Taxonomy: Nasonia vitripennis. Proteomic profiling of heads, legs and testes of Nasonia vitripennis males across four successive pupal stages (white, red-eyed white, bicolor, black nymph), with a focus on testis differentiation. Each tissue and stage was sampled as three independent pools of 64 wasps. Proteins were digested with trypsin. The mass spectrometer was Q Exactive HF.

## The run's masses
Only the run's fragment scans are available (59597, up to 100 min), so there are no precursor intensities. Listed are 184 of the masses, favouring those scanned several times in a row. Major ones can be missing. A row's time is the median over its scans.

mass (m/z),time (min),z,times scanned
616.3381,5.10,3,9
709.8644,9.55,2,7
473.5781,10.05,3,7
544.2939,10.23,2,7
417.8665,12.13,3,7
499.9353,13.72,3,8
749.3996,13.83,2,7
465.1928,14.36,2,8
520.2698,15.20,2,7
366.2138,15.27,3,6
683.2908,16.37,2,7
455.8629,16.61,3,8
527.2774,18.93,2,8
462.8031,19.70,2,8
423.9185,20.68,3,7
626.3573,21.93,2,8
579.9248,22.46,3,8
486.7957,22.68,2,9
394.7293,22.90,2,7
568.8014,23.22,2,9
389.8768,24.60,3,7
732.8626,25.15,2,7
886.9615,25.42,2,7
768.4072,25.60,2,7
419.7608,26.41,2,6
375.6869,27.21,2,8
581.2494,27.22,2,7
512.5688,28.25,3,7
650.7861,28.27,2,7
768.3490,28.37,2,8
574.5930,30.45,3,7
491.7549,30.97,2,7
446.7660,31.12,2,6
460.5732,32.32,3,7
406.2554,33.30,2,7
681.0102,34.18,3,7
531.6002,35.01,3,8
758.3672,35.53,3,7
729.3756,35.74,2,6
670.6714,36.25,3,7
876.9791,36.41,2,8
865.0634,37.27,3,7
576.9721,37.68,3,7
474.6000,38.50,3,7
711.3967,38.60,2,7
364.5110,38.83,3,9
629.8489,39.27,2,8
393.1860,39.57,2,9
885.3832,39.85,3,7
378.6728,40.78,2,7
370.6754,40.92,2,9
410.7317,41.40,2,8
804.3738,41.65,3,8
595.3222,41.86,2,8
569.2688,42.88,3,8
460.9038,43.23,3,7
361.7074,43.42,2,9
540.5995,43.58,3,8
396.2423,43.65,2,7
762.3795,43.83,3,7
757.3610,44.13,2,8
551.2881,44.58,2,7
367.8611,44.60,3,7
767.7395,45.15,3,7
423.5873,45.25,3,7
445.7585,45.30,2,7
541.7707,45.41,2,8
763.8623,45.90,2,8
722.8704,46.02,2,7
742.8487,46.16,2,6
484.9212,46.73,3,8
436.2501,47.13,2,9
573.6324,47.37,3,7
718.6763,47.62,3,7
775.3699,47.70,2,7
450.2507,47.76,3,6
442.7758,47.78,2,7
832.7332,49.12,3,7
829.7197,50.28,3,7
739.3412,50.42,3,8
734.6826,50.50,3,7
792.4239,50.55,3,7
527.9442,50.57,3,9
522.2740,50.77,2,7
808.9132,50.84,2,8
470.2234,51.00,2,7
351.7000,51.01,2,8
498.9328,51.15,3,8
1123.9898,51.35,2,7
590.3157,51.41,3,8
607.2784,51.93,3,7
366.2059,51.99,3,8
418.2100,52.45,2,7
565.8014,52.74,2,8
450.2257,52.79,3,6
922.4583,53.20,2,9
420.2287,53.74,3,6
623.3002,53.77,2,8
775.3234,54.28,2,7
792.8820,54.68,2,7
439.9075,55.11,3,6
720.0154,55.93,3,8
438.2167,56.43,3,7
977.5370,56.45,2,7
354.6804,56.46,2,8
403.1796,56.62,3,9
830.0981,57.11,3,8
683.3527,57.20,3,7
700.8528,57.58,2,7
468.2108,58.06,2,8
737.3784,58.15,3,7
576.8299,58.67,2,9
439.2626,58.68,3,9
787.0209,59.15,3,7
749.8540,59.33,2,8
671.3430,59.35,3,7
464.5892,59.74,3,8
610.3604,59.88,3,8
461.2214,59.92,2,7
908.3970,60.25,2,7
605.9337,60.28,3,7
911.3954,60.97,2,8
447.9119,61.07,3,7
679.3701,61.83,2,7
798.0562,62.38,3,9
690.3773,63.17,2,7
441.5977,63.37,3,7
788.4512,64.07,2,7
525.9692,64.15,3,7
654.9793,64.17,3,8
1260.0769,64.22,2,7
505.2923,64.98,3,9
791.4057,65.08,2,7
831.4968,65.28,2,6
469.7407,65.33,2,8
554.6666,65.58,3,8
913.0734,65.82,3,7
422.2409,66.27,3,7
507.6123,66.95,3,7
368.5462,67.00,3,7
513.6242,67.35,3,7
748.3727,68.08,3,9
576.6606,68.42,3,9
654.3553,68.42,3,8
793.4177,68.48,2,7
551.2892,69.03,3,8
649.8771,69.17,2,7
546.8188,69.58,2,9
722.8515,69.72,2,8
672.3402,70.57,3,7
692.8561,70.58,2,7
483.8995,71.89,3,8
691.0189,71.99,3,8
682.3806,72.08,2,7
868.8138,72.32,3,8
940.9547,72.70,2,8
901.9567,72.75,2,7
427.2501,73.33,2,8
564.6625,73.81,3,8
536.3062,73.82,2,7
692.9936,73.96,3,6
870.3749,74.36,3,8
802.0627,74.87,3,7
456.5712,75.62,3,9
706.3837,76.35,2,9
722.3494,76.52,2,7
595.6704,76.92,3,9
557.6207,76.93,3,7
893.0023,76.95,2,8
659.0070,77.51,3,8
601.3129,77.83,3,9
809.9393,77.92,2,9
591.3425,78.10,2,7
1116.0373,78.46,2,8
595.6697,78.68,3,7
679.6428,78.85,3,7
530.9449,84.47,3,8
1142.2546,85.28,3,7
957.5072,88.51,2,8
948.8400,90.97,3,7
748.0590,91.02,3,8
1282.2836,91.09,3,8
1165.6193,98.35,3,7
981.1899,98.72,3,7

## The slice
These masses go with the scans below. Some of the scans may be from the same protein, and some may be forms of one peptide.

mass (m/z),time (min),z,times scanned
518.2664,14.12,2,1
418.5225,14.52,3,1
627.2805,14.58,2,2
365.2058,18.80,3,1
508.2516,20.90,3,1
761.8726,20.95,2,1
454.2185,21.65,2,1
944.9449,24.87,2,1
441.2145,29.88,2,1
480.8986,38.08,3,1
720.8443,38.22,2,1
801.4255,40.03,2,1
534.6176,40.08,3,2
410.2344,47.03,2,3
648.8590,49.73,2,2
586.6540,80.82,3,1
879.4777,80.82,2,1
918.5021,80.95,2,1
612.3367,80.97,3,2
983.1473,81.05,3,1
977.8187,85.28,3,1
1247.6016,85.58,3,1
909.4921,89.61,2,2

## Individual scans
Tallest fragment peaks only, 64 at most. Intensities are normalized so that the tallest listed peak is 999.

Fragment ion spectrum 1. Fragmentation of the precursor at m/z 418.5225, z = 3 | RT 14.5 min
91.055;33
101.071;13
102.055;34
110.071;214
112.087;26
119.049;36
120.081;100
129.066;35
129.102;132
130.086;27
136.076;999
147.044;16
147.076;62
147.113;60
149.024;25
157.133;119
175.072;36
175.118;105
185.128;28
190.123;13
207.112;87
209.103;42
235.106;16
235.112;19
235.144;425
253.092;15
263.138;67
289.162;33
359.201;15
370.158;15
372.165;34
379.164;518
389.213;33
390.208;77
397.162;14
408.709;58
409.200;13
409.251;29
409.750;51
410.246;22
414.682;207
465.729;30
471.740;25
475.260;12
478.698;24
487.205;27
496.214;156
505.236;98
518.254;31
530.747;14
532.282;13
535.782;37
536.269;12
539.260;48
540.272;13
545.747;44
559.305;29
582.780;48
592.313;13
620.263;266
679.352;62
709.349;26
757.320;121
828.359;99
Suggested sequence: YVYAHDDTNR, probability 0.99
Protein: Eukaryotic translation initiation factor 3 subunit C (A0A7M7QF20)
Explained peaks: {"imm(Y)": 136.076, "y6²⁺": 379.164, "a2": 235.144, "y5": 620.263, "imm(H)": 110.071, "y7²⁺": 414.682, "y8²⁺": 496.214, "y6": 757.320, "y1": 175.118, "y7": 828.359, "y4": 505.236, "internal YA-CO": 207.112, "y3": 390.208, "b2": 263.138, "y9²⁺": 545.747, "internal AH": 209.103, "internal YAH": 372.165, "y2": 289.162, "y8-H2O²⁺": 487.205, "imm(R-NH3)": 112.087, "internal YA": 235.106, "internal HD": 253.092, "y6-H2O²⁺": 370.158}

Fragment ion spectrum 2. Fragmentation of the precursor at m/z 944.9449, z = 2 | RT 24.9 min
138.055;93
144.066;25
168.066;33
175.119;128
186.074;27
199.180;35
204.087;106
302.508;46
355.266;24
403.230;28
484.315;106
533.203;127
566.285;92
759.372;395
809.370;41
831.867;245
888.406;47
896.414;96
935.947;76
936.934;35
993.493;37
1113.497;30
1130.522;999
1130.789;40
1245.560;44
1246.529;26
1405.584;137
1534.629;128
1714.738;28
Suggested sequence: LLKEC(cam)DPHSNEYVER, probability 0.99
Protein: Eukaryotic translation initiation factor 3 subunit C (A0A7M7QF20)
Explained peaks: {"y9": 1130.522, "b6": 759.372, "y13²⁺": 831.867, "y11": 1405.584, "y12": 1534.629, "y1": 175.119, "internal KEC(cam)D": 533.203, "b4": 484.315, "y7": 896.414, "y4": 566.285, "prec-H2O²⁺": 935.947, "y14²⁺": 888.406, "y10": 1245.560, "y6": 809.370, "b8": 993.493, "a2": 199.180, "y9-NH3": 1113.497, "y3": 403.230, "b3": 355.266}

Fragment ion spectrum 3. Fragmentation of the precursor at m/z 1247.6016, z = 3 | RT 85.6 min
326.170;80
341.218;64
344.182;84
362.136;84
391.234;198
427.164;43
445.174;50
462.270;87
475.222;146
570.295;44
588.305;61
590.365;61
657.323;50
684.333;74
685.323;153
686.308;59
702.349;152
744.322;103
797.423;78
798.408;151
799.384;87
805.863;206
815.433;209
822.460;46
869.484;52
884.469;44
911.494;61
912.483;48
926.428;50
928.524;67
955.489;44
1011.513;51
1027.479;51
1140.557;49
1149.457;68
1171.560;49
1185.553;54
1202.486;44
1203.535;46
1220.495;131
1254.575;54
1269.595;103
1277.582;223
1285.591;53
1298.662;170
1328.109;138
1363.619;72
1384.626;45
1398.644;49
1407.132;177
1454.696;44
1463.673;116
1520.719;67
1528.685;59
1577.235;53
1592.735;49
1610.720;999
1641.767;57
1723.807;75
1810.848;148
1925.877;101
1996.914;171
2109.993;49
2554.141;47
Suggested sequence: ITEMLNLLSATPDMTIADSIPEDEEEYEKAPFK, probability 0.99
Protein: Eukaryotic translation initiation factor 3 subunit C (A0A7M7QF20)
Explained peaks: {"y13": 1610.720, "y22²⁺": 1277.582, "b7": 815.433, "y13²⁺": 805.863, "y3": 391.234, "y25²⁺": 1407.132, "y17": 1996.914, "b6-NH3": 685.323, "b6": 702.349, "b7-NH3": 798.408, "y15": 1810.848, "b4": 475.222, "y23²⁺": 1328.109, "y26²⁺": 1463.673, "y10": 1269.595, "y16": 1925.877, "y4": 462.270, "b3": 344.182, "internal TEM": 362.136, "b3-H2O": 326.170, "b7-H2O": 797.423, "y14": 1723.807, "b6-H2O": 684.333, "y24²⁺": 1363.619, "b8": 928.524, "internal LNL": 341.218, "y5": 590.365, "b5": 588.305, "b8-NH3": 911.494, "y28²⁺": 1577.235, "y8": 1011.513, "internal TPDM": 445.174, "y18": 2109.993, "y25-NH3²⁺": 1398.644, "y9": 1140.557, "y13-H2O": 1592.735, "y22": 2554.141, "y11": 1384.626, "y26-H2O²⁺": 1454.696, "b5-H2O": 570.295}

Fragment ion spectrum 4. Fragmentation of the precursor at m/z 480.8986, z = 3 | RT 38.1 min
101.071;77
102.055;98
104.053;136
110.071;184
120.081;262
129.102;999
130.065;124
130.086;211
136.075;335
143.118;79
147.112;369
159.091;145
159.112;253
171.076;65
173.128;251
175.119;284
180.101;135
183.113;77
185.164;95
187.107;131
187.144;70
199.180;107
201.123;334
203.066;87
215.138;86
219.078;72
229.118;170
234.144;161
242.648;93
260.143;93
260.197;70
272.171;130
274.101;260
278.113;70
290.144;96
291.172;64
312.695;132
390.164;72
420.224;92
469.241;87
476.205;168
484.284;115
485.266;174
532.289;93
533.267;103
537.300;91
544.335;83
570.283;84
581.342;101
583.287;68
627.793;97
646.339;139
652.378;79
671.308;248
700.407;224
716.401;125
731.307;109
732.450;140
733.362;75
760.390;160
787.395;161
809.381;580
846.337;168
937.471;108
Suggested sequence: VSDAMKPEYWSK, probability 0.99
Protein: Eukaryotic translation initiation factor 3 subunit C (A0A7M7QF20)
Explained peaks: {"y1-H2O": 129.102, "y6": 809.381, "y1": 147.112, "imm(Y)": 136.075, "internal SDA": 274.101, "a2": 159.112, "y11²⁺": 671.308, "y1-NH3": 130.086, "y2": 234.144, "imm(W)": 159.091, "imm(M)": 104.053, "b2": 187.107, "y7": 937.471, "imm(E)": 102.055, "y10²⁺": 627.793, "y3": 420.224, "y7²⁺": 469.241, "y9²⁺": 570.283, "internal PEY": 390.164, "y4": 583.287}

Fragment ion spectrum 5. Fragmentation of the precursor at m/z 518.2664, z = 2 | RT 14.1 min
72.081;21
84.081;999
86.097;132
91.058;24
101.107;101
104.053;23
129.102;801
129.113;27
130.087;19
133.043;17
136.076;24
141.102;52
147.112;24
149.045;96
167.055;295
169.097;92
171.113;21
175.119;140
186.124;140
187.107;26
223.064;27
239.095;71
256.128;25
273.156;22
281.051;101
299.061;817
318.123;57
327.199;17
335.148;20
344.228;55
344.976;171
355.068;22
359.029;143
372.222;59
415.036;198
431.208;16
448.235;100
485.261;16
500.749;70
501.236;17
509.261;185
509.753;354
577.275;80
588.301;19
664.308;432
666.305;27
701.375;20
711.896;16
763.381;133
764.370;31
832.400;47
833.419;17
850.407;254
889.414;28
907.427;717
Suggested sequence: KGSVSELC(cam)R, probability 0.99
Protein: Eukaryotic translation initiation factor 3 subunit C (A0A7M7QF20)
Explained peaks: {"imm(K-NH3)": 84.081, "y8": 907.427, "y5": 664.308, "prec-NH3²⁺": 509.753, "y7": 850.407, "prec-H2O²⁺": 509.261, "b2": 186.124, "y1": 175.119, "y6": 763.381, "imm(L/I)": 86.097, "a1": 101.107, "y3": 448.235, "b2-NH3": 169.097, "y4": 577.275, "b4": 372.222, "y2-NH3": 318.123, "a4": 344.228, "y7-H2O": 832.400, "y8-H2O": 889.414, "imm(R)": 129.113, "internal SV": 187.107, "b3-NH3": 256.128, "b3": 273.156, "imm(V)": 72.081, "b7": 701.375, "y2": 335.148, "b6": 588.301, "imm(C(cam))": 133.043, "b8²⁺": 431.208}

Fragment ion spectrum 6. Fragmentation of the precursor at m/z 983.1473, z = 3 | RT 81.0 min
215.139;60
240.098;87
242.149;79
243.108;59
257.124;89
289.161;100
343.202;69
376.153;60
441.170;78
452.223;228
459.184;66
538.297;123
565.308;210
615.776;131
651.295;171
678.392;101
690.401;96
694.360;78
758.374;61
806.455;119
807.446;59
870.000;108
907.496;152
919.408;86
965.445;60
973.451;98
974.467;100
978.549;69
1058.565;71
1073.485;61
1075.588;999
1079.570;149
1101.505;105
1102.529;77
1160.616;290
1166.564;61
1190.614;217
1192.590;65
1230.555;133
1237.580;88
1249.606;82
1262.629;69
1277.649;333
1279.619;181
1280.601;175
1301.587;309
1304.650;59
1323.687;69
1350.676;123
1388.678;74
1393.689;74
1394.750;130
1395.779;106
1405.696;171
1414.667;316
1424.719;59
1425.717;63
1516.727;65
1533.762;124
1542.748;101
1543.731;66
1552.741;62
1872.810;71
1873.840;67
Suggested sequence: DLM(ox)LM(ox)SHLQEAIQQSDPATQILYNR, probability 0.99
Protein: Eukaryotic translation initiation factor 3 subunit C (A0A7M7QF20)
Explained peaks: {"y9": 1075.588, "y11": 1277.649, "b12": 1414.667, "b11": 1301.587, "y3": 452.223, "y10": 1190.614, "y4": 565.308, "b11²⁺": 651.295, "y12": 1405.696, "y7": 907.496, "b10": 1230.555, "b10²⁺": 615.776, "y13": 1533.762, "y9²⁺": 538.297, "b12-CH4SO": 1350.676, "y6": 806.455, "b9": 1101.505, "y5": 678.392, "y2": 289.161, "b8": 973.451, "internal QQ": 257.124, "b11-CH4SO": 1237.580, "internal LQ": 242.149, "y12-NH3": 1388.678, "y9-NH3": 1058.565, "internal QQSD": 459.184, "y13-NH3": 1516.727, "y13-H2O²⁺": 758.374, "b3": 376.153}

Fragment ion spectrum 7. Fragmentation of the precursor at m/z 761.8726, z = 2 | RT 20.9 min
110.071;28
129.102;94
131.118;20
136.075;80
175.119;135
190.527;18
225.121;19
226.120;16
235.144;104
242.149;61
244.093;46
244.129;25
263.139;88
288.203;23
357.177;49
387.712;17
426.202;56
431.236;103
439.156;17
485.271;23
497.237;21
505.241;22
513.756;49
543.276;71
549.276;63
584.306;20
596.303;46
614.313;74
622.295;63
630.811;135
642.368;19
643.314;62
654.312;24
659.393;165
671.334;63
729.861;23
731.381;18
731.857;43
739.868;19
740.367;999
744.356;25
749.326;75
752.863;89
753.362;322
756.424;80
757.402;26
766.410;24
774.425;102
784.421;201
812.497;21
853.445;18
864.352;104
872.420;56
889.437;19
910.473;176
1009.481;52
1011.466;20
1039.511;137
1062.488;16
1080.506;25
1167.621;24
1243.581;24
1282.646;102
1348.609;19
Relative to scan 1, the neutral mass is about 269.18 Da heavier. Shared peaks include that scan's b2 and y1. Shifted by that mass, divided by the ion's charge: scan 1's y3 to 659.393 (y5 here), y4 to 774.425 (y6 here), y5 to 889.437 (y7 here), y6²⁺ to 513.756 (y8²⁺ here), y7²⁺ to 549.276 (y9²⁺ here).
Suggested sequence: YVYAHDDTNRLR, probability 0.99
Protein: Eukaryotic translation initiation factor 3 subunit C (A0A7M7QF20)
Explained peaks: {"prec-NH3²⁺": 753.362, "y5": 659.393, "y1": 175.119, "y10²⁺": 630.811, "a2": 235.144, "b7": 864.352, "y6": 774.425, "prec-H2O²⁺": 752.863, "b2": 263.139, "imm(Y)": 136.075, "b6": 749.326, "y10-NH3²⁺": 622.295, "y9²⁺": 549.276, "y11-H2O²⁺": 671.334, "y7-NH3": 872.420, "b3": 426.202, "y8-NH3": 1009.481, "y8²⁺": 513.756, "imm(H)": 110.071, "y6-NH3": 757.402, "y9-NH3": 1080.506, "y10-NH3": 1243.581, "y2": 288.203, "y8-NH3²⁺": 505.241, "b4": 497.237, "y7": 889.437, "y5-NH3": 642.368, "y6²⁺": 387.712, "internal AHDD": 439.156}

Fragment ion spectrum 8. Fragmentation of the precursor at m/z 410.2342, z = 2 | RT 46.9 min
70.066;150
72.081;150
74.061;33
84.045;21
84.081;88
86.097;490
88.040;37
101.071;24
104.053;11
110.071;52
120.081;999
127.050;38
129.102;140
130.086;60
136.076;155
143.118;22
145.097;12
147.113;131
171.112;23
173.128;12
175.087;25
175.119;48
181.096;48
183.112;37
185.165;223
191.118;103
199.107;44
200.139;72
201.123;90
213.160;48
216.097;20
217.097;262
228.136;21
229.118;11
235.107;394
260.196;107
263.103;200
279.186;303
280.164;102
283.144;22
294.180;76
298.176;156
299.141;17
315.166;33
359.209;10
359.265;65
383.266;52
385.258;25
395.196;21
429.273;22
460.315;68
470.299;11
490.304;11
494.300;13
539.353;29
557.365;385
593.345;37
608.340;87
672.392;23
Suggested sequence: FDPTVLK, probability 0.99
Protein: Eukaryotic translation initiation factor 3 subunit C (A0A7M7QF20)
Explained peaks: {"imm(F)": 120.081, "imm(L/I)": 86.097, "a2": 235.107, "y5": 557.365, "y5²⁺": 279.186, "internal VL-CO": 185.165, "b2": 263.103, "internal PTV": 298.176, "imm(V)": 72.081, "imm(P)": 70.066, "y1-H2O": 129.102, "y1": 147.113, "y2": 260.196, "internal PTV-H2O": 280.164, "internal TV": 201.123, "imm(K-NH3)": 84.081, "y4": 460.315, "y3": 359.265, "y1-NH3": 130.086, "internal PT-H2O": 181.096, "internal VL": 213.160, "internal PT": 199.107, "imm(D)": 88.040, "internal TV-H2O": 183.112, "imm(T)": 74.061, "y5-H2O": 539.353, "internal PT-CO": 171.112, "y6": 672.392, "internal TV-CO": 173.128}

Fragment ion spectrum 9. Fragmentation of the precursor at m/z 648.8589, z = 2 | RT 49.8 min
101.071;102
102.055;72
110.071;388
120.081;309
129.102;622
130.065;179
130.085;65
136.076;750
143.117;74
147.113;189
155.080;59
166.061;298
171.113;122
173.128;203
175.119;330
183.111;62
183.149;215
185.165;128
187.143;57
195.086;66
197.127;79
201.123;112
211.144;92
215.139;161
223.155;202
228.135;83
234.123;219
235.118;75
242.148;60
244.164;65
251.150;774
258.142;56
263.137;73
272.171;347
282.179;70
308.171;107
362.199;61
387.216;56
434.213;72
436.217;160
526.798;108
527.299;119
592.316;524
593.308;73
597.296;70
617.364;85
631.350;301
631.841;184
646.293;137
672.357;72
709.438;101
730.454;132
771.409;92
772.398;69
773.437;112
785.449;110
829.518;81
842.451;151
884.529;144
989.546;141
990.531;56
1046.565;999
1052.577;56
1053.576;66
Suggested sequence: LHGC(cam)VLTLVER, probability 0.99
Protein: Eukaryotic translation initiation factor 3 subunit C (A0A7M7QF20)
Explained peaks: {"y9": 1046.565, "b2": 251.150, "y10²⁺": 592.316, "imm(H)": 110.071, "y1": 175.119, "a2": 223.155, "y8": 989.546, "y6": 730.454, "b3": 308.171, "y5": 617.364, "y7": 829.518, "imm(E)": 102.055}

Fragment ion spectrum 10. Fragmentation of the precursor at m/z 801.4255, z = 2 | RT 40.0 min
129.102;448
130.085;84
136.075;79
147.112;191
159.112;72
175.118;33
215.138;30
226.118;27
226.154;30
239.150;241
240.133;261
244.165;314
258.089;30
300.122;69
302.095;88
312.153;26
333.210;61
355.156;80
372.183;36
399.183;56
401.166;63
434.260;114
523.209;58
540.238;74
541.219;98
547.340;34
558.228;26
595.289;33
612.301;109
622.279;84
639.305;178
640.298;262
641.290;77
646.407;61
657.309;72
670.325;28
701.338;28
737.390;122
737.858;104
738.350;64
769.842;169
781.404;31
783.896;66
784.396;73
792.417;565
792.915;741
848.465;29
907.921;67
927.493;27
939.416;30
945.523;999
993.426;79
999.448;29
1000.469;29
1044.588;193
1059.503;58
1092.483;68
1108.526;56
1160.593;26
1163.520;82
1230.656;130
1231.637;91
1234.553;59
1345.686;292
Suggested sequence: QKDGEVPSDVITSVK, probability 0.99
Protein: Eukaryotic translation initiation factor 3 subunit C (A0A7M7QF20)
Explained peaks: {"y9": 945.523, "prec-NH3²⁺": 792.915, "prec-H2O²⁺": 792.417, "y1-H2O": 129.102, "y13": 1345.686, "b6-NH3": 640.298, "b2-NH3": 240.133, "b2-H2O": 239.150, "y10": 1044.588, "y1": 147.112, "b6-H2O": 639.305, "y12": 1230.656, "y14²⁺": 737.390, "y4": 434.260, "b5-NH3": 541.219, "internal DGE": 302.095, "y1-NH3": 130.085, "b3-NH3": 355.156, "b5-H2O": 540.238, "b6": 657.309, "internal DGEV": 401.166, "y3": 333.210, "y6": 646.407, "internal VPSD": 399.183, "b3": 372.183, "y5": 547.340, "internal IT": 215.138, "b9-NH3": 939.416, "y8": 848.465, "b13-NH3²⁺": 670.325, "y9-H2O": 927.493}

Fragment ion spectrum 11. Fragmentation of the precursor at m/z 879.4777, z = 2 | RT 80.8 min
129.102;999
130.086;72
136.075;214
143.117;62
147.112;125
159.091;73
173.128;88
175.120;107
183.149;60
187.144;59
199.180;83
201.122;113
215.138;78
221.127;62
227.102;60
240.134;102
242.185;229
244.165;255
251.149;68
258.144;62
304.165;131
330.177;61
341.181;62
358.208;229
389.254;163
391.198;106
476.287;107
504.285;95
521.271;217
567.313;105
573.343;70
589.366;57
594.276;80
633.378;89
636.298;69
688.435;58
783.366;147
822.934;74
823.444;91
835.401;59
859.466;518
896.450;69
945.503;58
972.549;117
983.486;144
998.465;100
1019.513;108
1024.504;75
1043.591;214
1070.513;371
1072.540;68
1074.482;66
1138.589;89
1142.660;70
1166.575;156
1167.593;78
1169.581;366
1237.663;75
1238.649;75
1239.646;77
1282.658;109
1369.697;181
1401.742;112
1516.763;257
Suggested sequence: IKFSIVSSIFDYNPK, probability 0.99
Protein: Eukaryotic translation initiation factor 3 subunit C (A0A7M7QF20)
Explained peaks: {"y1-H2O": 129.102, "y9": 1070.513, "y10": 1169.581, "y13": 1516.763, "y2": 244.165, "y3": 358.208, "b2": 242.185, "y4": 521.271, "imm(Y)": 136.075, "y12": 1369.697, "b3": 389.254, "y6": 783.366, "y8": 983.486, "y1": 147.112, "internal SI": 201.122, "y11": 1282.658, "b4": 476.287, "internal SI-CO": 173.128, "y14²⁺": 822.934, "y1-NH3": 130.086, "y5": 636.298, "y7": 896.450, "y3-NH3": 341.181, "b6": 688.435, "b5": 589.366}

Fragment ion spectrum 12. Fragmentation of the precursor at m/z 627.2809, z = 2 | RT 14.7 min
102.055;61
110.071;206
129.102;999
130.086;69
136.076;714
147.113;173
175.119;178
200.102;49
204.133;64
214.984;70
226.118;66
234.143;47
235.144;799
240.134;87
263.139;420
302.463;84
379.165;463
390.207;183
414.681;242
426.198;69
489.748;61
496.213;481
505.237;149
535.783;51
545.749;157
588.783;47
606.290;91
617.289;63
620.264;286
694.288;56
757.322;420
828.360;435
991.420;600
Same neutral mass as scan 1, at another charge and at about the same time. The peaks in common include that scan's y4, y5, y6, y6²⁺, y7, y7²⁺, y8²⁺ and y9²⁺.
Suggested sequence: YVYAHDDTNR, probability 0.99
Protein: Eukaryotic translation initiation factor 3 subunit C (A0A7M7QF20)
Explained peaks: {"a2": 235.144, "imm(Y)": 136.076, "y8": 991.420, "y8²⁺": 496.213, "y6²⁺": 379.165, "y7": 828.360, "b2": 263.139, "y6": 757.322, "y5": 620.264, "y7²⁺": 414.681, "imm(H)": 110.071, "y3": 390.207, "y1": 175.119, "y9²⁺": 545.749, "y4": 505.237, "b3": 426.198}

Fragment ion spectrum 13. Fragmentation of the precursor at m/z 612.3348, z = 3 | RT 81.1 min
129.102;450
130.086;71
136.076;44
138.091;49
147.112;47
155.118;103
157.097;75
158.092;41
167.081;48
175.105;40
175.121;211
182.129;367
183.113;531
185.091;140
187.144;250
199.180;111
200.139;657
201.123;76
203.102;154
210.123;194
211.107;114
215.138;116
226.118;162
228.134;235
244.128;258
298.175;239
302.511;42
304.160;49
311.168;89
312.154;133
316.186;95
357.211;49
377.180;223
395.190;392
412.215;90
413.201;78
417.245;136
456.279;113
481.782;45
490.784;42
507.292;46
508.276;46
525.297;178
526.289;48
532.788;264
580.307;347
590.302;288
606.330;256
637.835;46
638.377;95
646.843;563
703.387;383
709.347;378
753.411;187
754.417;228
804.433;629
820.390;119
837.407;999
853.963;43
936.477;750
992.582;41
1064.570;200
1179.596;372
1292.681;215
Suggested sequence: QVTTIIDKVQEYLER, probability 0.99
Protein: Eukaryotic translation initiation factor 3 subunit C (A0A7M7QF20)
Explained peaks: {"y6": 837.407, "y7": 936.477, "a2": 200.139, "y13²⁺": 804.433, "y10²⁺": 646.843, "internal VT-H2O": 183.113, "y11²⁺": 703.387, "y5": 709.347, "y9": 1179.596, "y4": 580.307, "y9²⁺": 590.302, "y8²⁺": 532.788, "internal DK": 244.128, "prec-H2O³⁺": 606.330, "internal TI-CO": 187.144, "internal TTI-H2O": 298.175, "b2": 228.134, "y10": 1292.681, "y1": 175.121, "y8": 1064.570, "b2-H2O": 210.123, "b7-H2O": 753.411, "b5-H2O": 525.297, "internal TT": 203.102, "internal TT-H2O": 185.091, "y3": 417.245, "b3-NH3": 312.154, "internal TI": 215.138, "b2-NH3": 211.107, "internal IDKV": 456.279, "internal TTI": 316.186, "b4-H2O": 412.215, "b3-H2O": 311.168, "b4-NH3": 413.201, "internal VT": 201.123, "y2": 304.160, "internal IDK": 357.211, "b5-NH3": 526.289, "y10-H2O²⁺": 637.835, "imm(Y)": 136.076, "y14²⁺": 853.963, "y1-NH3": 158.092}

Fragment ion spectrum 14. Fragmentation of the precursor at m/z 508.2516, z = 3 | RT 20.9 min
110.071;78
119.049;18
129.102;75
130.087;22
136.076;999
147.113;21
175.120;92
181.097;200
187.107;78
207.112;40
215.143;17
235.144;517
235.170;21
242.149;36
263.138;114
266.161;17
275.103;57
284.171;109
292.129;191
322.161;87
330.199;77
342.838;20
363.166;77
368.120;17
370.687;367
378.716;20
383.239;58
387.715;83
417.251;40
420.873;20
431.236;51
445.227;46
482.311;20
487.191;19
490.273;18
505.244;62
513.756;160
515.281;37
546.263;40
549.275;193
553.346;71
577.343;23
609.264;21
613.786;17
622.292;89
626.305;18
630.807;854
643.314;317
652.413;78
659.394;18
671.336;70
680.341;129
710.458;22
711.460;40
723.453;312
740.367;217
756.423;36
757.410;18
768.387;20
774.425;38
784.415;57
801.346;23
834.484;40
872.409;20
The same neutral mass as scan 7, in a different charge state and at about the same time. The peaks in common include that scan's b2, y1, y5, y6, y6²⁺, y8²⁺, y9²⁺ and y10²⁺.
Suggested sequence: YVYAHDDTNRLR, probability 0.99
Protein: Eukaryotic translation initiation factor 3 subunit C (A0A7M7QF20)
Explained peaks: {"imm(Y)": 136.076, "y10²⁺": 630.807, "a2": 235.144, "y9²⁺": 549.275, "y8²⁺": 513.756, "y11²⁺": 680.341, "b2": 263.138, "y1": 175.120, "y10-NH3²⁺": 622.292, "y6²⁺": 387.715, "imm(H)": 110.071, "y5²⁺": 330.199, "y11-H2O²⁺": 671.336, "y8-NH3²⁺": 505.244, "y7²⁺": 445.227, "y6": 774.425, "b10-H2O²⁺": 609.264, "y10³⁺": 420.873, "internal YAHD": 487.191, "y5": 659.394, "internal HDD": 368.120}
Probably co-isolated: YQAVAVVHK, 2+, precursor 507.79. Ions: y1 147.113, y2 284.171, b2 292.129, b3 363.166, y3 383.239, y4 482.311, y5 553.346, y6 652.413, y7 723.453

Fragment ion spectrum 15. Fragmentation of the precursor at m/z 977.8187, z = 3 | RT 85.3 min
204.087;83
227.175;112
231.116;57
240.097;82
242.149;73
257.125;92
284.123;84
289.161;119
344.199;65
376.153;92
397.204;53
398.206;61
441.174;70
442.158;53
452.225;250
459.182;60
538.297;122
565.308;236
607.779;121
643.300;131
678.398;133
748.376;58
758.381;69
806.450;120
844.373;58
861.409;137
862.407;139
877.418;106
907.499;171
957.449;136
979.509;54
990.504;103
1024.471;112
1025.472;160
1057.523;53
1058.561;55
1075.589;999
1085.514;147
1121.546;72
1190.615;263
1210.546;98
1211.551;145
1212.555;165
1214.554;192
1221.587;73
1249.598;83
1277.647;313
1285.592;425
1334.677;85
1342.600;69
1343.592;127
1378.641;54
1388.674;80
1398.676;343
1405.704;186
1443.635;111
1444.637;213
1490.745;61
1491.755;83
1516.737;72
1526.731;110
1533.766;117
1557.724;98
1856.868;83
Against scan 6, the neutral mass is about 15.99 Da lighter. The peaks in common include that scan's y6, y7, y9, y9²⁺, y10, y11, y12 and y13. Moved by the same mass, divided by the ion's charge: scan 6's b8 to 957.449, b9 to 1085.514, b10 to 1214.554, b10²⁺ to 607.779, b11 to 1285.592.
Suggested sequence: DLM(ox)LMSHLQEAIQQSDPATQILYNR, probability 0.95
Protein: Eukaryotic translation initiation factor 3 subunit C (A0A7M7QF20)
Explained peaks: {"y9": 1075.589, "b11": 1285.592, "b12": 1398.676, "y11": 1277.647, "y10": 1190.615, "y3": 452.225, "y4": 565.308, "b10": 1214.554, "y12": 1405.704, "y7": 907.499, "b9": 1085.514, "b15-H2O²⁺": 862.407, "b8": 957.449, "y5": 678.398, "b11²⁺": 643.300, "y9²⁺": 538.297, "b10²⁺": 607.779, "y6": 806.450, "y2": 289.161, "y13": 1533.766, "internal IL": 227.175, "b13": 1526.731, "internal QQ": 257.125, "b3": 376.153, "b12-CH4SO": 1334.677, "internal DPA": 284.123, "y12-NH3": 1388.674, "b11-CH4SO": 1221.587, "internal LQ": 242.149, "y13-NH3": 1516.737, "y13-H2O²⁺": 758.381, "internal PATQ": 398.206, "internal QQSD": 459.182, "b7": 844.373, "y9-NH3": 1058.561, "a9": 1057.523}

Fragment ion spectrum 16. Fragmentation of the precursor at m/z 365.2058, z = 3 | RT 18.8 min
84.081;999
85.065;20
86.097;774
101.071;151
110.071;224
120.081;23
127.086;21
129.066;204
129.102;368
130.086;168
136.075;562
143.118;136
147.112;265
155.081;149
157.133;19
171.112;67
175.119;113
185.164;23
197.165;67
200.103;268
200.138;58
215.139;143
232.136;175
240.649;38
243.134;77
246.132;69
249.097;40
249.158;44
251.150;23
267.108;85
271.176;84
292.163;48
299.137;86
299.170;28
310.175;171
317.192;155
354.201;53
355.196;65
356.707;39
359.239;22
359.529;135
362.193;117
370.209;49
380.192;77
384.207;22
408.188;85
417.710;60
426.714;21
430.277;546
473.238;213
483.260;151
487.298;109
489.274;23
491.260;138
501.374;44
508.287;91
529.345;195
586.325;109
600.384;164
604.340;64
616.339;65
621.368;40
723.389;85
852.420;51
Suggested sequence: KIEHLYYK, probability 0.99
Protein: Eukaryotic translation initiation factor 3 subunit C (A0A7M7QF20)
Explained peaks: {"imm(K-NH3)": 84.081, "imm(L/I)": 86.097, "imm(Y)": 136.075, "y1-H2O": 129.102, "y1": 147.112, "imm(H)": 110.071, "y3": 473.238, "y2": 310.175, "y1-NH3": 130.086, "y7²⁺": 483.260, "internal IE-CO": 215.139, "b4-NH3": 491.260, "prec-NH3³⁺": 359.529, "y5²⁺": 362.193, "y4": 586.325, "b4": 508.287, "internal EH": 267.108, "y5": 723.389, "internal IE": 243.134, "internal IEH": 380.192, "b4-NH3²⁺": 246.132, "b5-NH3": 604.340, "y6-H2O²⁺": 417.710, "b3-NH3": 354.201, "y6": 852.420, "y2-H2O": 292.163, "internal EH-H2O": 249.097, "b5": 621.368, "internal HL": 251.150, "b6-NH3²⁺": 384.207, "y6²⁺": 426.714}
Probably co-isolated: GAAVIAAR, 2+, precursor 364.72. Ions: b2 129.066, y1 175.119, b3 200.103, b4 299.170, y3 317.192, y4 430.277, y5 529.345, y6 600.384

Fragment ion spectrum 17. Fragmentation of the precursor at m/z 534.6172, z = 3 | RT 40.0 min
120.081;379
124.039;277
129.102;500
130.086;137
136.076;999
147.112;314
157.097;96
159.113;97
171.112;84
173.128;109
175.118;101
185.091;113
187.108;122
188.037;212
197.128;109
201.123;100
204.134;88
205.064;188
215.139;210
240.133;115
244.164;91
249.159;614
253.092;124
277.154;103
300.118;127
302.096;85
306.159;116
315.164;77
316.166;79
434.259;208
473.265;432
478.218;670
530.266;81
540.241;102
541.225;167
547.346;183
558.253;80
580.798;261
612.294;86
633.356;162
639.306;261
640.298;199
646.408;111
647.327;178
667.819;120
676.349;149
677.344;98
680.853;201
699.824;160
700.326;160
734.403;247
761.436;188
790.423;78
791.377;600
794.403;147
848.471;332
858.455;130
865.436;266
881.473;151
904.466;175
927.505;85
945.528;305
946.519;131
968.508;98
Same neutral mass as scan 10, at another charge and at about the same time. Shared peaks include scan 10's y1, y4, y5, y6, y8 and y9.
Suggested sequence: QKDGEVPSDVITSVK, probability 0.99
Protein: Eukaryotic translation initiation factor 3 subunit C (A0A7M7QF20)
Explained peaks: {"y1-H2O": 129.102, "y9²⁺": 473.265, "b2-H2O²⁺": 120.081, "y8": 848.471, "y1": 147.112, "y9": 945.528, "b6-H2O": 639.306, "y4": 434.259, "b6-NH3": 640.298, "y7": 761.436, "y5": 547.346, "b5-NH3": 541.225, "y1-NH3": 130.086, "internal PSD": 300.118, "b2-NH3": 240.133, "y6": 646.408, "b5-H2O": 540.241, "internal DGE": 302.096, "y9-H2O": 927.505, "b5": 558.253}
Probably co-isolated: VSFTGSSVVGK, 2+, precursor 534.29. Ions: b2 187.108, y2 204.134, y7 633.356, y8 734.403, y9 881.473, y10 968.508

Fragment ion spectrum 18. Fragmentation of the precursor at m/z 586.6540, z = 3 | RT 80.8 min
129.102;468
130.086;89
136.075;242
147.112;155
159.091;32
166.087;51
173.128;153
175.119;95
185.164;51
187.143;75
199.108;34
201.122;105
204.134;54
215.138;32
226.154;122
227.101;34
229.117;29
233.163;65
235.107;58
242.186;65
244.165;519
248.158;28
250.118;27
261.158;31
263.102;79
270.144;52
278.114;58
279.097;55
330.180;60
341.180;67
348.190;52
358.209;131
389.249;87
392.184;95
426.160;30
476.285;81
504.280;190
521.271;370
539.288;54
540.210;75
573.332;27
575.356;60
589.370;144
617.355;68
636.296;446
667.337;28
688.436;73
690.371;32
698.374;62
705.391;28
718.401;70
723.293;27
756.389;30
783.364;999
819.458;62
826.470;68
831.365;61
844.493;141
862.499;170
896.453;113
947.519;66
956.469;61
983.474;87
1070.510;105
Same neutral mass as scan 11, in a different charge state and at about the same time. Recurring here: that scan's y2, y3, y4, y5, y6, y7, y8 and y9.
Suggested sequence: IKFSIVSSIFDYNPK, probability 0.99
Protein: Eukaryotic translation initiation factor 3 subunit C (A0A7M7QF20)
Explained peaks: {"y6": 783.364, "y2": 244.165, "y1-H2O": 129.102, "y5": 636.296, "y4": 521.271, "imm(Y)": 136.075, "b8": 862.499, "y1": 147.112, "internal SI-CO": 173.128, "b5": 589.370, "b8-H2O": 844.493, "y3": 358.209, "y2-H2O": 226.154, "y7": 896.453, "internal SI": 201.122, "y9": 1070.510, "y6²⁺": 392.184, "y1-NH3": 130.086, "y8": 983.474, "b3": 389.249, "b4": 476.285, "internal FD": 263.102, "internal FDYN": 540.210, "b6": 688.436, "y3-NH3": 341.180, "internal IF-CO": 233.163, "b2": 242.186, "internal FSI-H2O": 330.180, "internal YN": 278.114, "internal FS": 235.107, "internal DY": 279.097, "internal FSI": 348.190, "internal IF": 261.158, "internal YN-CO": 250.118}

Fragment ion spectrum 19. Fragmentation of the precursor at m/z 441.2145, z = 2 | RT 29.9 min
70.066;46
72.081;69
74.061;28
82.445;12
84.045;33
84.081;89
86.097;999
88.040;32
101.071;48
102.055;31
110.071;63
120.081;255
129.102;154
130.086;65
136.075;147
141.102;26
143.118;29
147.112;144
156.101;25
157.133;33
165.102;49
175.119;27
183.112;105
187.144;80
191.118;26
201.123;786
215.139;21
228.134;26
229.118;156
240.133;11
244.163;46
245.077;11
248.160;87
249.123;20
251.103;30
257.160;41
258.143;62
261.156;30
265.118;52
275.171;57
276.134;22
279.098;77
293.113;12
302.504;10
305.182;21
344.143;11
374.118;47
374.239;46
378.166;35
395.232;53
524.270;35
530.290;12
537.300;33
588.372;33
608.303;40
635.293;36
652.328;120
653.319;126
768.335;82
Suggested sequence: LDEEFTK, probability 0.99
Protein: Eukaryotic translation initiation factor 3 subunit C (A0A7M7QF20)
Explained peaks: {"imm(L/I)": 86.097, "a2": 201.123, "imm(F)": 120.081, "b2": 229.118, "y1-H2O": 129.102, "y1": 147.112, "imm(K-NH3)": 84.081, "y2": 248.160, "y6": 768.335, "y1-NH3": 130.086, "y3": 395.232, "internal DEE": 374.118, "internal EFT": 378.166, "y4": 524.270, "imm(E-H2O)": 84.045, "imm(D)": 88.040, "imm(E)": 102.055, "imm(T)": 74.061, "internal FT": 249.123, "internal DE": 245.077}
Probably co-isolated: DIDYVQK, 2+, precursor 440.72. Ions: y2 275.171, b3 344.143, y3 374.239, y4 537.300, y5 652.328

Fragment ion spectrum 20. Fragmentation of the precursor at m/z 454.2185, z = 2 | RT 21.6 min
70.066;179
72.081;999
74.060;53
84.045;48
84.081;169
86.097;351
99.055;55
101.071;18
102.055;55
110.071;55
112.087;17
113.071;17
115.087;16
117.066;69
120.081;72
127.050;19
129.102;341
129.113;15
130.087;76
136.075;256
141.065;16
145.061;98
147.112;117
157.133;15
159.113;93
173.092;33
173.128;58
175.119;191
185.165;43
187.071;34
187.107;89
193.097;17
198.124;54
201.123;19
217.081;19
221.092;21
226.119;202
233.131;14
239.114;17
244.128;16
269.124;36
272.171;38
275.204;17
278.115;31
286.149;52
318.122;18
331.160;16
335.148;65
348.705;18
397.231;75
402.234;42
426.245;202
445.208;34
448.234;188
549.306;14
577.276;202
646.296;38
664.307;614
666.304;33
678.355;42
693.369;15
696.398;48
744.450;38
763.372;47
Relative to scan 5, the neutral mass is about 128.10 Da lighter. The peaks in common include that scan's y1, y2, y3, y4, y5 and y6. Moved by the same mass: scan 5's b3 to 145.061 (b2 here), b4 to 244.128 (b3 here).
Suggested sequence: GSVSELC(cam)R, probability 0.99
Protein: Eukaryotic translation initiation factor 3 subunit C (A0A7M7QF20)
Explained peaks: {"imm(V)": 72.081, "y5": 664.307, "imm(L/I)": 86.097, "y4": 577.276, "b3-H2O": 226.119, "y1": 175.119, "y3": 448.234, "b2": 145.061, "internal SV-CO": 159.113, "internal SV": 187.107, "a2": 117.066, "y2": 335.148, "imm(E)": 102.055, "imm(E-H2O)": 84.045, "y6": 763.372, "y5-H2O": 646.296, "prec-H2O²⁺": 445.208, "internal SE": 217.081, "b2-H2O": 127.050, "y2-NH3": 318.122, "imm(R-NH3)": 112.087, "b3": 244.128, "b4": 331.160, "imm(R)": 129.113}

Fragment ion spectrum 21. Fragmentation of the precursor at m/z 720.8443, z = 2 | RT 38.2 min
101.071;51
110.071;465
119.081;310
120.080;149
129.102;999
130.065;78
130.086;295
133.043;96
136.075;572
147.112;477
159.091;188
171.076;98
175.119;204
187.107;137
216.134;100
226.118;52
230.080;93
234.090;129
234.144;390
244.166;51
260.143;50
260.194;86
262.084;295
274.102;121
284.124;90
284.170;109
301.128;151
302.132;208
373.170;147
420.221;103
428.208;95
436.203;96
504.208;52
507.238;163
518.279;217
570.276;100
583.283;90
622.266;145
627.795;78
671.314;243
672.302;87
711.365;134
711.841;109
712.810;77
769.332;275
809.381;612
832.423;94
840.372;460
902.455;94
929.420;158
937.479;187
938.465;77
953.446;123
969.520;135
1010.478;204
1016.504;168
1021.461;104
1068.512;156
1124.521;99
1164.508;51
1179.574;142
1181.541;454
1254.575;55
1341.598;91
The same neutral mass as scan 4, at another charge and at about the same time. The peaks in common include that scan's y2, y3, y4, y6, y7, y9²⁺, y10²⁺ and y11²⁺.
Suggested sequence: VSDAMKPEYWSK, probability 0.99
Protein: Eukaryotic translation initiation factor 3 subunit C (A0A7M7QF20)
Explained peaks: {"y1-H2O": 129.102, "y6": 809.381, "imm(Y)": 136.075, "y1": 147.112, "b8-H2O": 840.372, "y2": 234.144, "y1-NH3": 130.086, "y11²⁺": 671.314, "b3": 302.132, "imm(W)": 159.091, "y7": 937.479, "y8": 1068.512, "b4": 373.170, "b2": 187.107, "internal SDA": 274.102, "prec-H2O²⁺": 711.841, "b9": 1021.461, "y3": 420.221, "y9²⁺": 570.276, "y2-H2O": 216.134, "y11": 1341.598, "y4": 583.283, "b3-H2O": 284.124, "y10²⁺": 627.795, "y10": 1254.575, "b5": 504.208}
Probably co-isolated: TC(cam)GNGLAFDASDSK, 2+, precursor 721.81. Ions: b2 262.084, y4 436.203, y5 507.238, y6 622.266, y7 769.332, y9 953.446, y10 1010.478, y11 1124.521, y12 1181.541

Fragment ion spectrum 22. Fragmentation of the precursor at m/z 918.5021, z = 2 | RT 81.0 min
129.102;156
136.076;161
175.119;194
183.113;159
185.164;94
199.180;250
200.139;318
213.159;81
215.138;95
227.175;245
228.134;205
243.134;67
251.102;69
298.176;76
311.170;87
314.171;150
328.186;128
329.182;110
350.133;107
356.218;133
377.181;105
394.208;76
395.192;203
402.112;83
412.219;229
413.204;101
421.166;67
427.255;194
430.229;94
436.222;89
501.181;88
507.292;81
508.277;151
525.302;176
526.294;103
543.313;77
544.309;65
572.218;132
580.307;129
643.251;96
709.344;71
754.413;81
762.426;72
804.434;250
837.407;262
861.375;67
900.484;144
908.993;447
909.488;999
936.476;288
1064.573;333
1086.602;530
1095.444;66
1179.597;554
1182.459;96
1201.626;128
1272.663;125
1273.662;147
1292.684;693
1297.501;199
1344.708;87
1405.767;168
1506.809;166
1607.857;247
Suggested sequence: QVTTIIDKVQEYLER at M+1, probability 0.99
Protein: Eukaryotic translation initiation factor 3 subunit C (A0A7M7QF20)
Explained peaks: {"prec-NH3²⁺": 909.488, "y10": 1292.684, "y9": 1179.597, "prec-H2O²⁺": 908.993, "y8": 1064.573, "a2": 200.139, "y7": 936.476, "y6": 837.407, "internal II-CO": 199.180, "y13²⁺": 804.434, "y13": 1607.857, "internal II": 227.175, "b4-H2O": 412.219, "b2": 228.134, "y1": 175.119, "b5-H2O": 525.302, "y11": 1405.767, "y12": 1506.809, "imm(Y)": 136.076, "y4": 580.307, "b3": 329.182, "b4-NH3": 413.204, "internal TI": 215.138, "b4": 430.229, "b3-H2O": 311.170, "b5": 543.313, "y5": 709.344, "internal LE": 243.134}

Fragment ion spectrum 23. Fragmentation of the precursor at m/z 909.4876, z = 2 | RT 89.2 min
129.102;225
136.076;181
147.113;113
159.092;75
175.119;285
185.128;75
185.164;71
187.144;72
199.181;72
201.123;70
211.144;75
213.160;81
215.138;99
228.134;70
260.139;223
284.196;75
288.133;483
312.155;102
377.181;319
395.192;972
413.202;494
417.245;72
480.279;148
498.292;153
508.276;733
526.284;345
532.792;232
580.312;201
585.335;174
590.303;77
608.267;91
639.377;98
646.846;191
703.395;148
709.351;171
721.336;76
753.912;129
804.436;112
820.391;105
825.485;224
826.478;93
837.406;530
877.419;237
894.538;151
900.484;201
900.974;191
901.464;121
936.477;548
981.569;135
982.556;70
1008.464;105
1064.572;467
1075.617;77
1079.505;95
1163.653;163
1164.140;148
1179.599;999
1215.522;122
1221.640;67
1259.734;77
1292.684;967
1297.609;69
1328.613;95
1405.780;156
Against scan 13, this peptide measures about 17.02 Da lighter. Shared peaks include that scan's y8, y8²⁺, y9, y9²⁺, y10, y10²⁺, y11²⁺ and y13²⁺.
Suggested sequence: (pyro)-QVTTIIDKVQEYLER, probability 0.99
Protein: Eukaryotic translation initiation factor 3 subunit C (A0A7M7QF20)
Explained peaks: {"y9": 1179.599, "b4-H2O": 395.192, "y10": 1292.684, "b5-H2O": 508.276, "y7": 936.477, "y6": 837.406, "b4": 413.202, "y8": 1064.572, "b5": 526.284, "y1": 175.119, "y8²⁺": 532.792, "prec-H2O²⁺": 900.484, "y4": 580.312, "y10²⁺": 646.846, "prec-NH3²⁺": 900.974, "imm(Y)": 136.076, "y5": 709.351, "y11": 1405.780, "a5": 498.292, "y11²⁺": 703.395, "b9": 981.569, "y12²⁺": 753.912, "y13²⁺": 804.436, "y6-NH3": 820.391, "b3": 312.155, "internal TI": 215.138, "b6": 639.377, "y9²⁺": 590.303, "y3": 417.245, "internal TI-CO": 187.144, "internal VT": 201.123, "internal VQ": 228.134, "b11-NH3": 1221.640}

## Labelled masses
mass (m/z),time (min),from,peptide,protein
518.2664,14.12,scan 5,KGSVSELC(cam)R,Eukaryotic translation initiation factor 3 subunit C (A0A7M7QF20)
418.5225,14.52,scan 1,YVYAHDDTNR,Eukaryotic translation initiation factor 3 subunit C (A0A7M7QF20)
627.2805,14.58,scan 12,YVYAHDDTNR,Eukaryotic translation initiation factor 3 subunit C (A0A7M7QF20)
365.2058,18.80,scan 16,KIEHLYYK,Eukaryotic translation initiation factor 3 subunit C (A0A7M7QF20)
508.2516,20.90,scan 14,YVYAHDDTNRLR,Eukaryotic translation initiation factor 3 subunit C (A0A7M7QF20)
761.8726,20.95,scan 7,YVYAHDDTNRLR,Eukaryotic translation initiation factor 3 subunit C (A0A7M7QF20)
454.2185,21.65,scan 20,GSVSELC(cam)R,Eukaryotic translation initiation factor 3 subunit C (A0A7M7QF20)
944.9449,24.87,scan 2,LLKEC(cam)DPHSNEYVER,Eukaryotic translation initiation factor 3 subunit C (A0A7M7QF20)
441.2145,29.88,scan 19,LDEEFTK,Eukaryotic translation initiation factor 3 subunit C (A0A7M7QF20)
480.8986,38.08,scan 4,VSDAMKPEYWSK,Eukaryotic translation initiation factor 3 subunit C (A0A7M7QF20)
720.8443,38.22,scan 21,VSDAMKPEYWSK,Eukaryotic translation initiation factor 3 subunit C (A0A7M7QF20)
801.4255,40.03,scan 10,QKDGEVPSDVITSVK,Eukaryotic translation initiation factor 3 subunit C (A0A7M7QF20)
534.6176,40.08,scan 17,QKDGEVPSDVITSVK,Eukaryotic translation initiation factor 3 subunit C (A0A7M7QF20)
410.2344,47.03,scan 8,FDPTVLK,Eukaryotic translation initiation factor 3 subunit C (A0A7M7QF20)
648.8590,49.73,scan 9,LHGC(cam)VLTLVER,Eukaryotic translation initiation factor 3 subunit C (A0A7M7QF20)
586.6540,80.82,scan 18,IKFSIVSSIFDYNPK,Eukaryotic translation initiation factor 3 subunit C (A0A7M7QF20)
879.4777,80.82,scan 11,IKFSIVSSIFDYNPK,Eukaryotic translation initiation factor 3 subunit C (A0A7M7QF20)
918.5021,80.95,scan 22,QVTTIIDKVQEYLER at M+1,Eukaryotic translation initiation factor 3 subunit C (A0A7M7QF20)
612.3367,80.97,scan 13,QVTTIIDKVQEYLER,Eukaryotic translation initiation factor 3 subunit C (A0A7M7QF20)
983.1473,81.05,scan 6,DLM(ox)LM(ox)SHLQEAIQQSDPATQILYNR,Eukaryotic translation initiation factor 3 subunit C (A0A7M7QF20)
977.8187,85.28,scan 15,DLM(ox)LMSHLQEAIQQSDPATQILYNR,Eukaryotic translation initiation factor 3 subunit C (A0A7M7QF20)
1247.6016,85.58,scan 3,ITEMLNLLSATPDMTIADSIPEDEEEYEKAPFK,Eukaryotic translation initiation factor 3 subunit C (A0A7M7QF20)
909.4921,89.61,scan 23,(pyro)-QVTTIIDKVQEYLER,Eukaryotic translation initiation factor 3 subunit C (A0A7M7QF20)

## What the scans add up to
- Scans 1, 2, 3, 4, 5, 6, 7, 8, 9, 10, 11, 12, 13, 14, 15, 16, 17, 18, 19, 20, 21, 22 and 23: 15 peptides of Eukaryotic translation initiation factor 3 subunit C (A0A7M7QF20). These scans cover residues 351-377, 382-447, 453-476, 481-510, 518-529 and 551-575 of its 886 residues.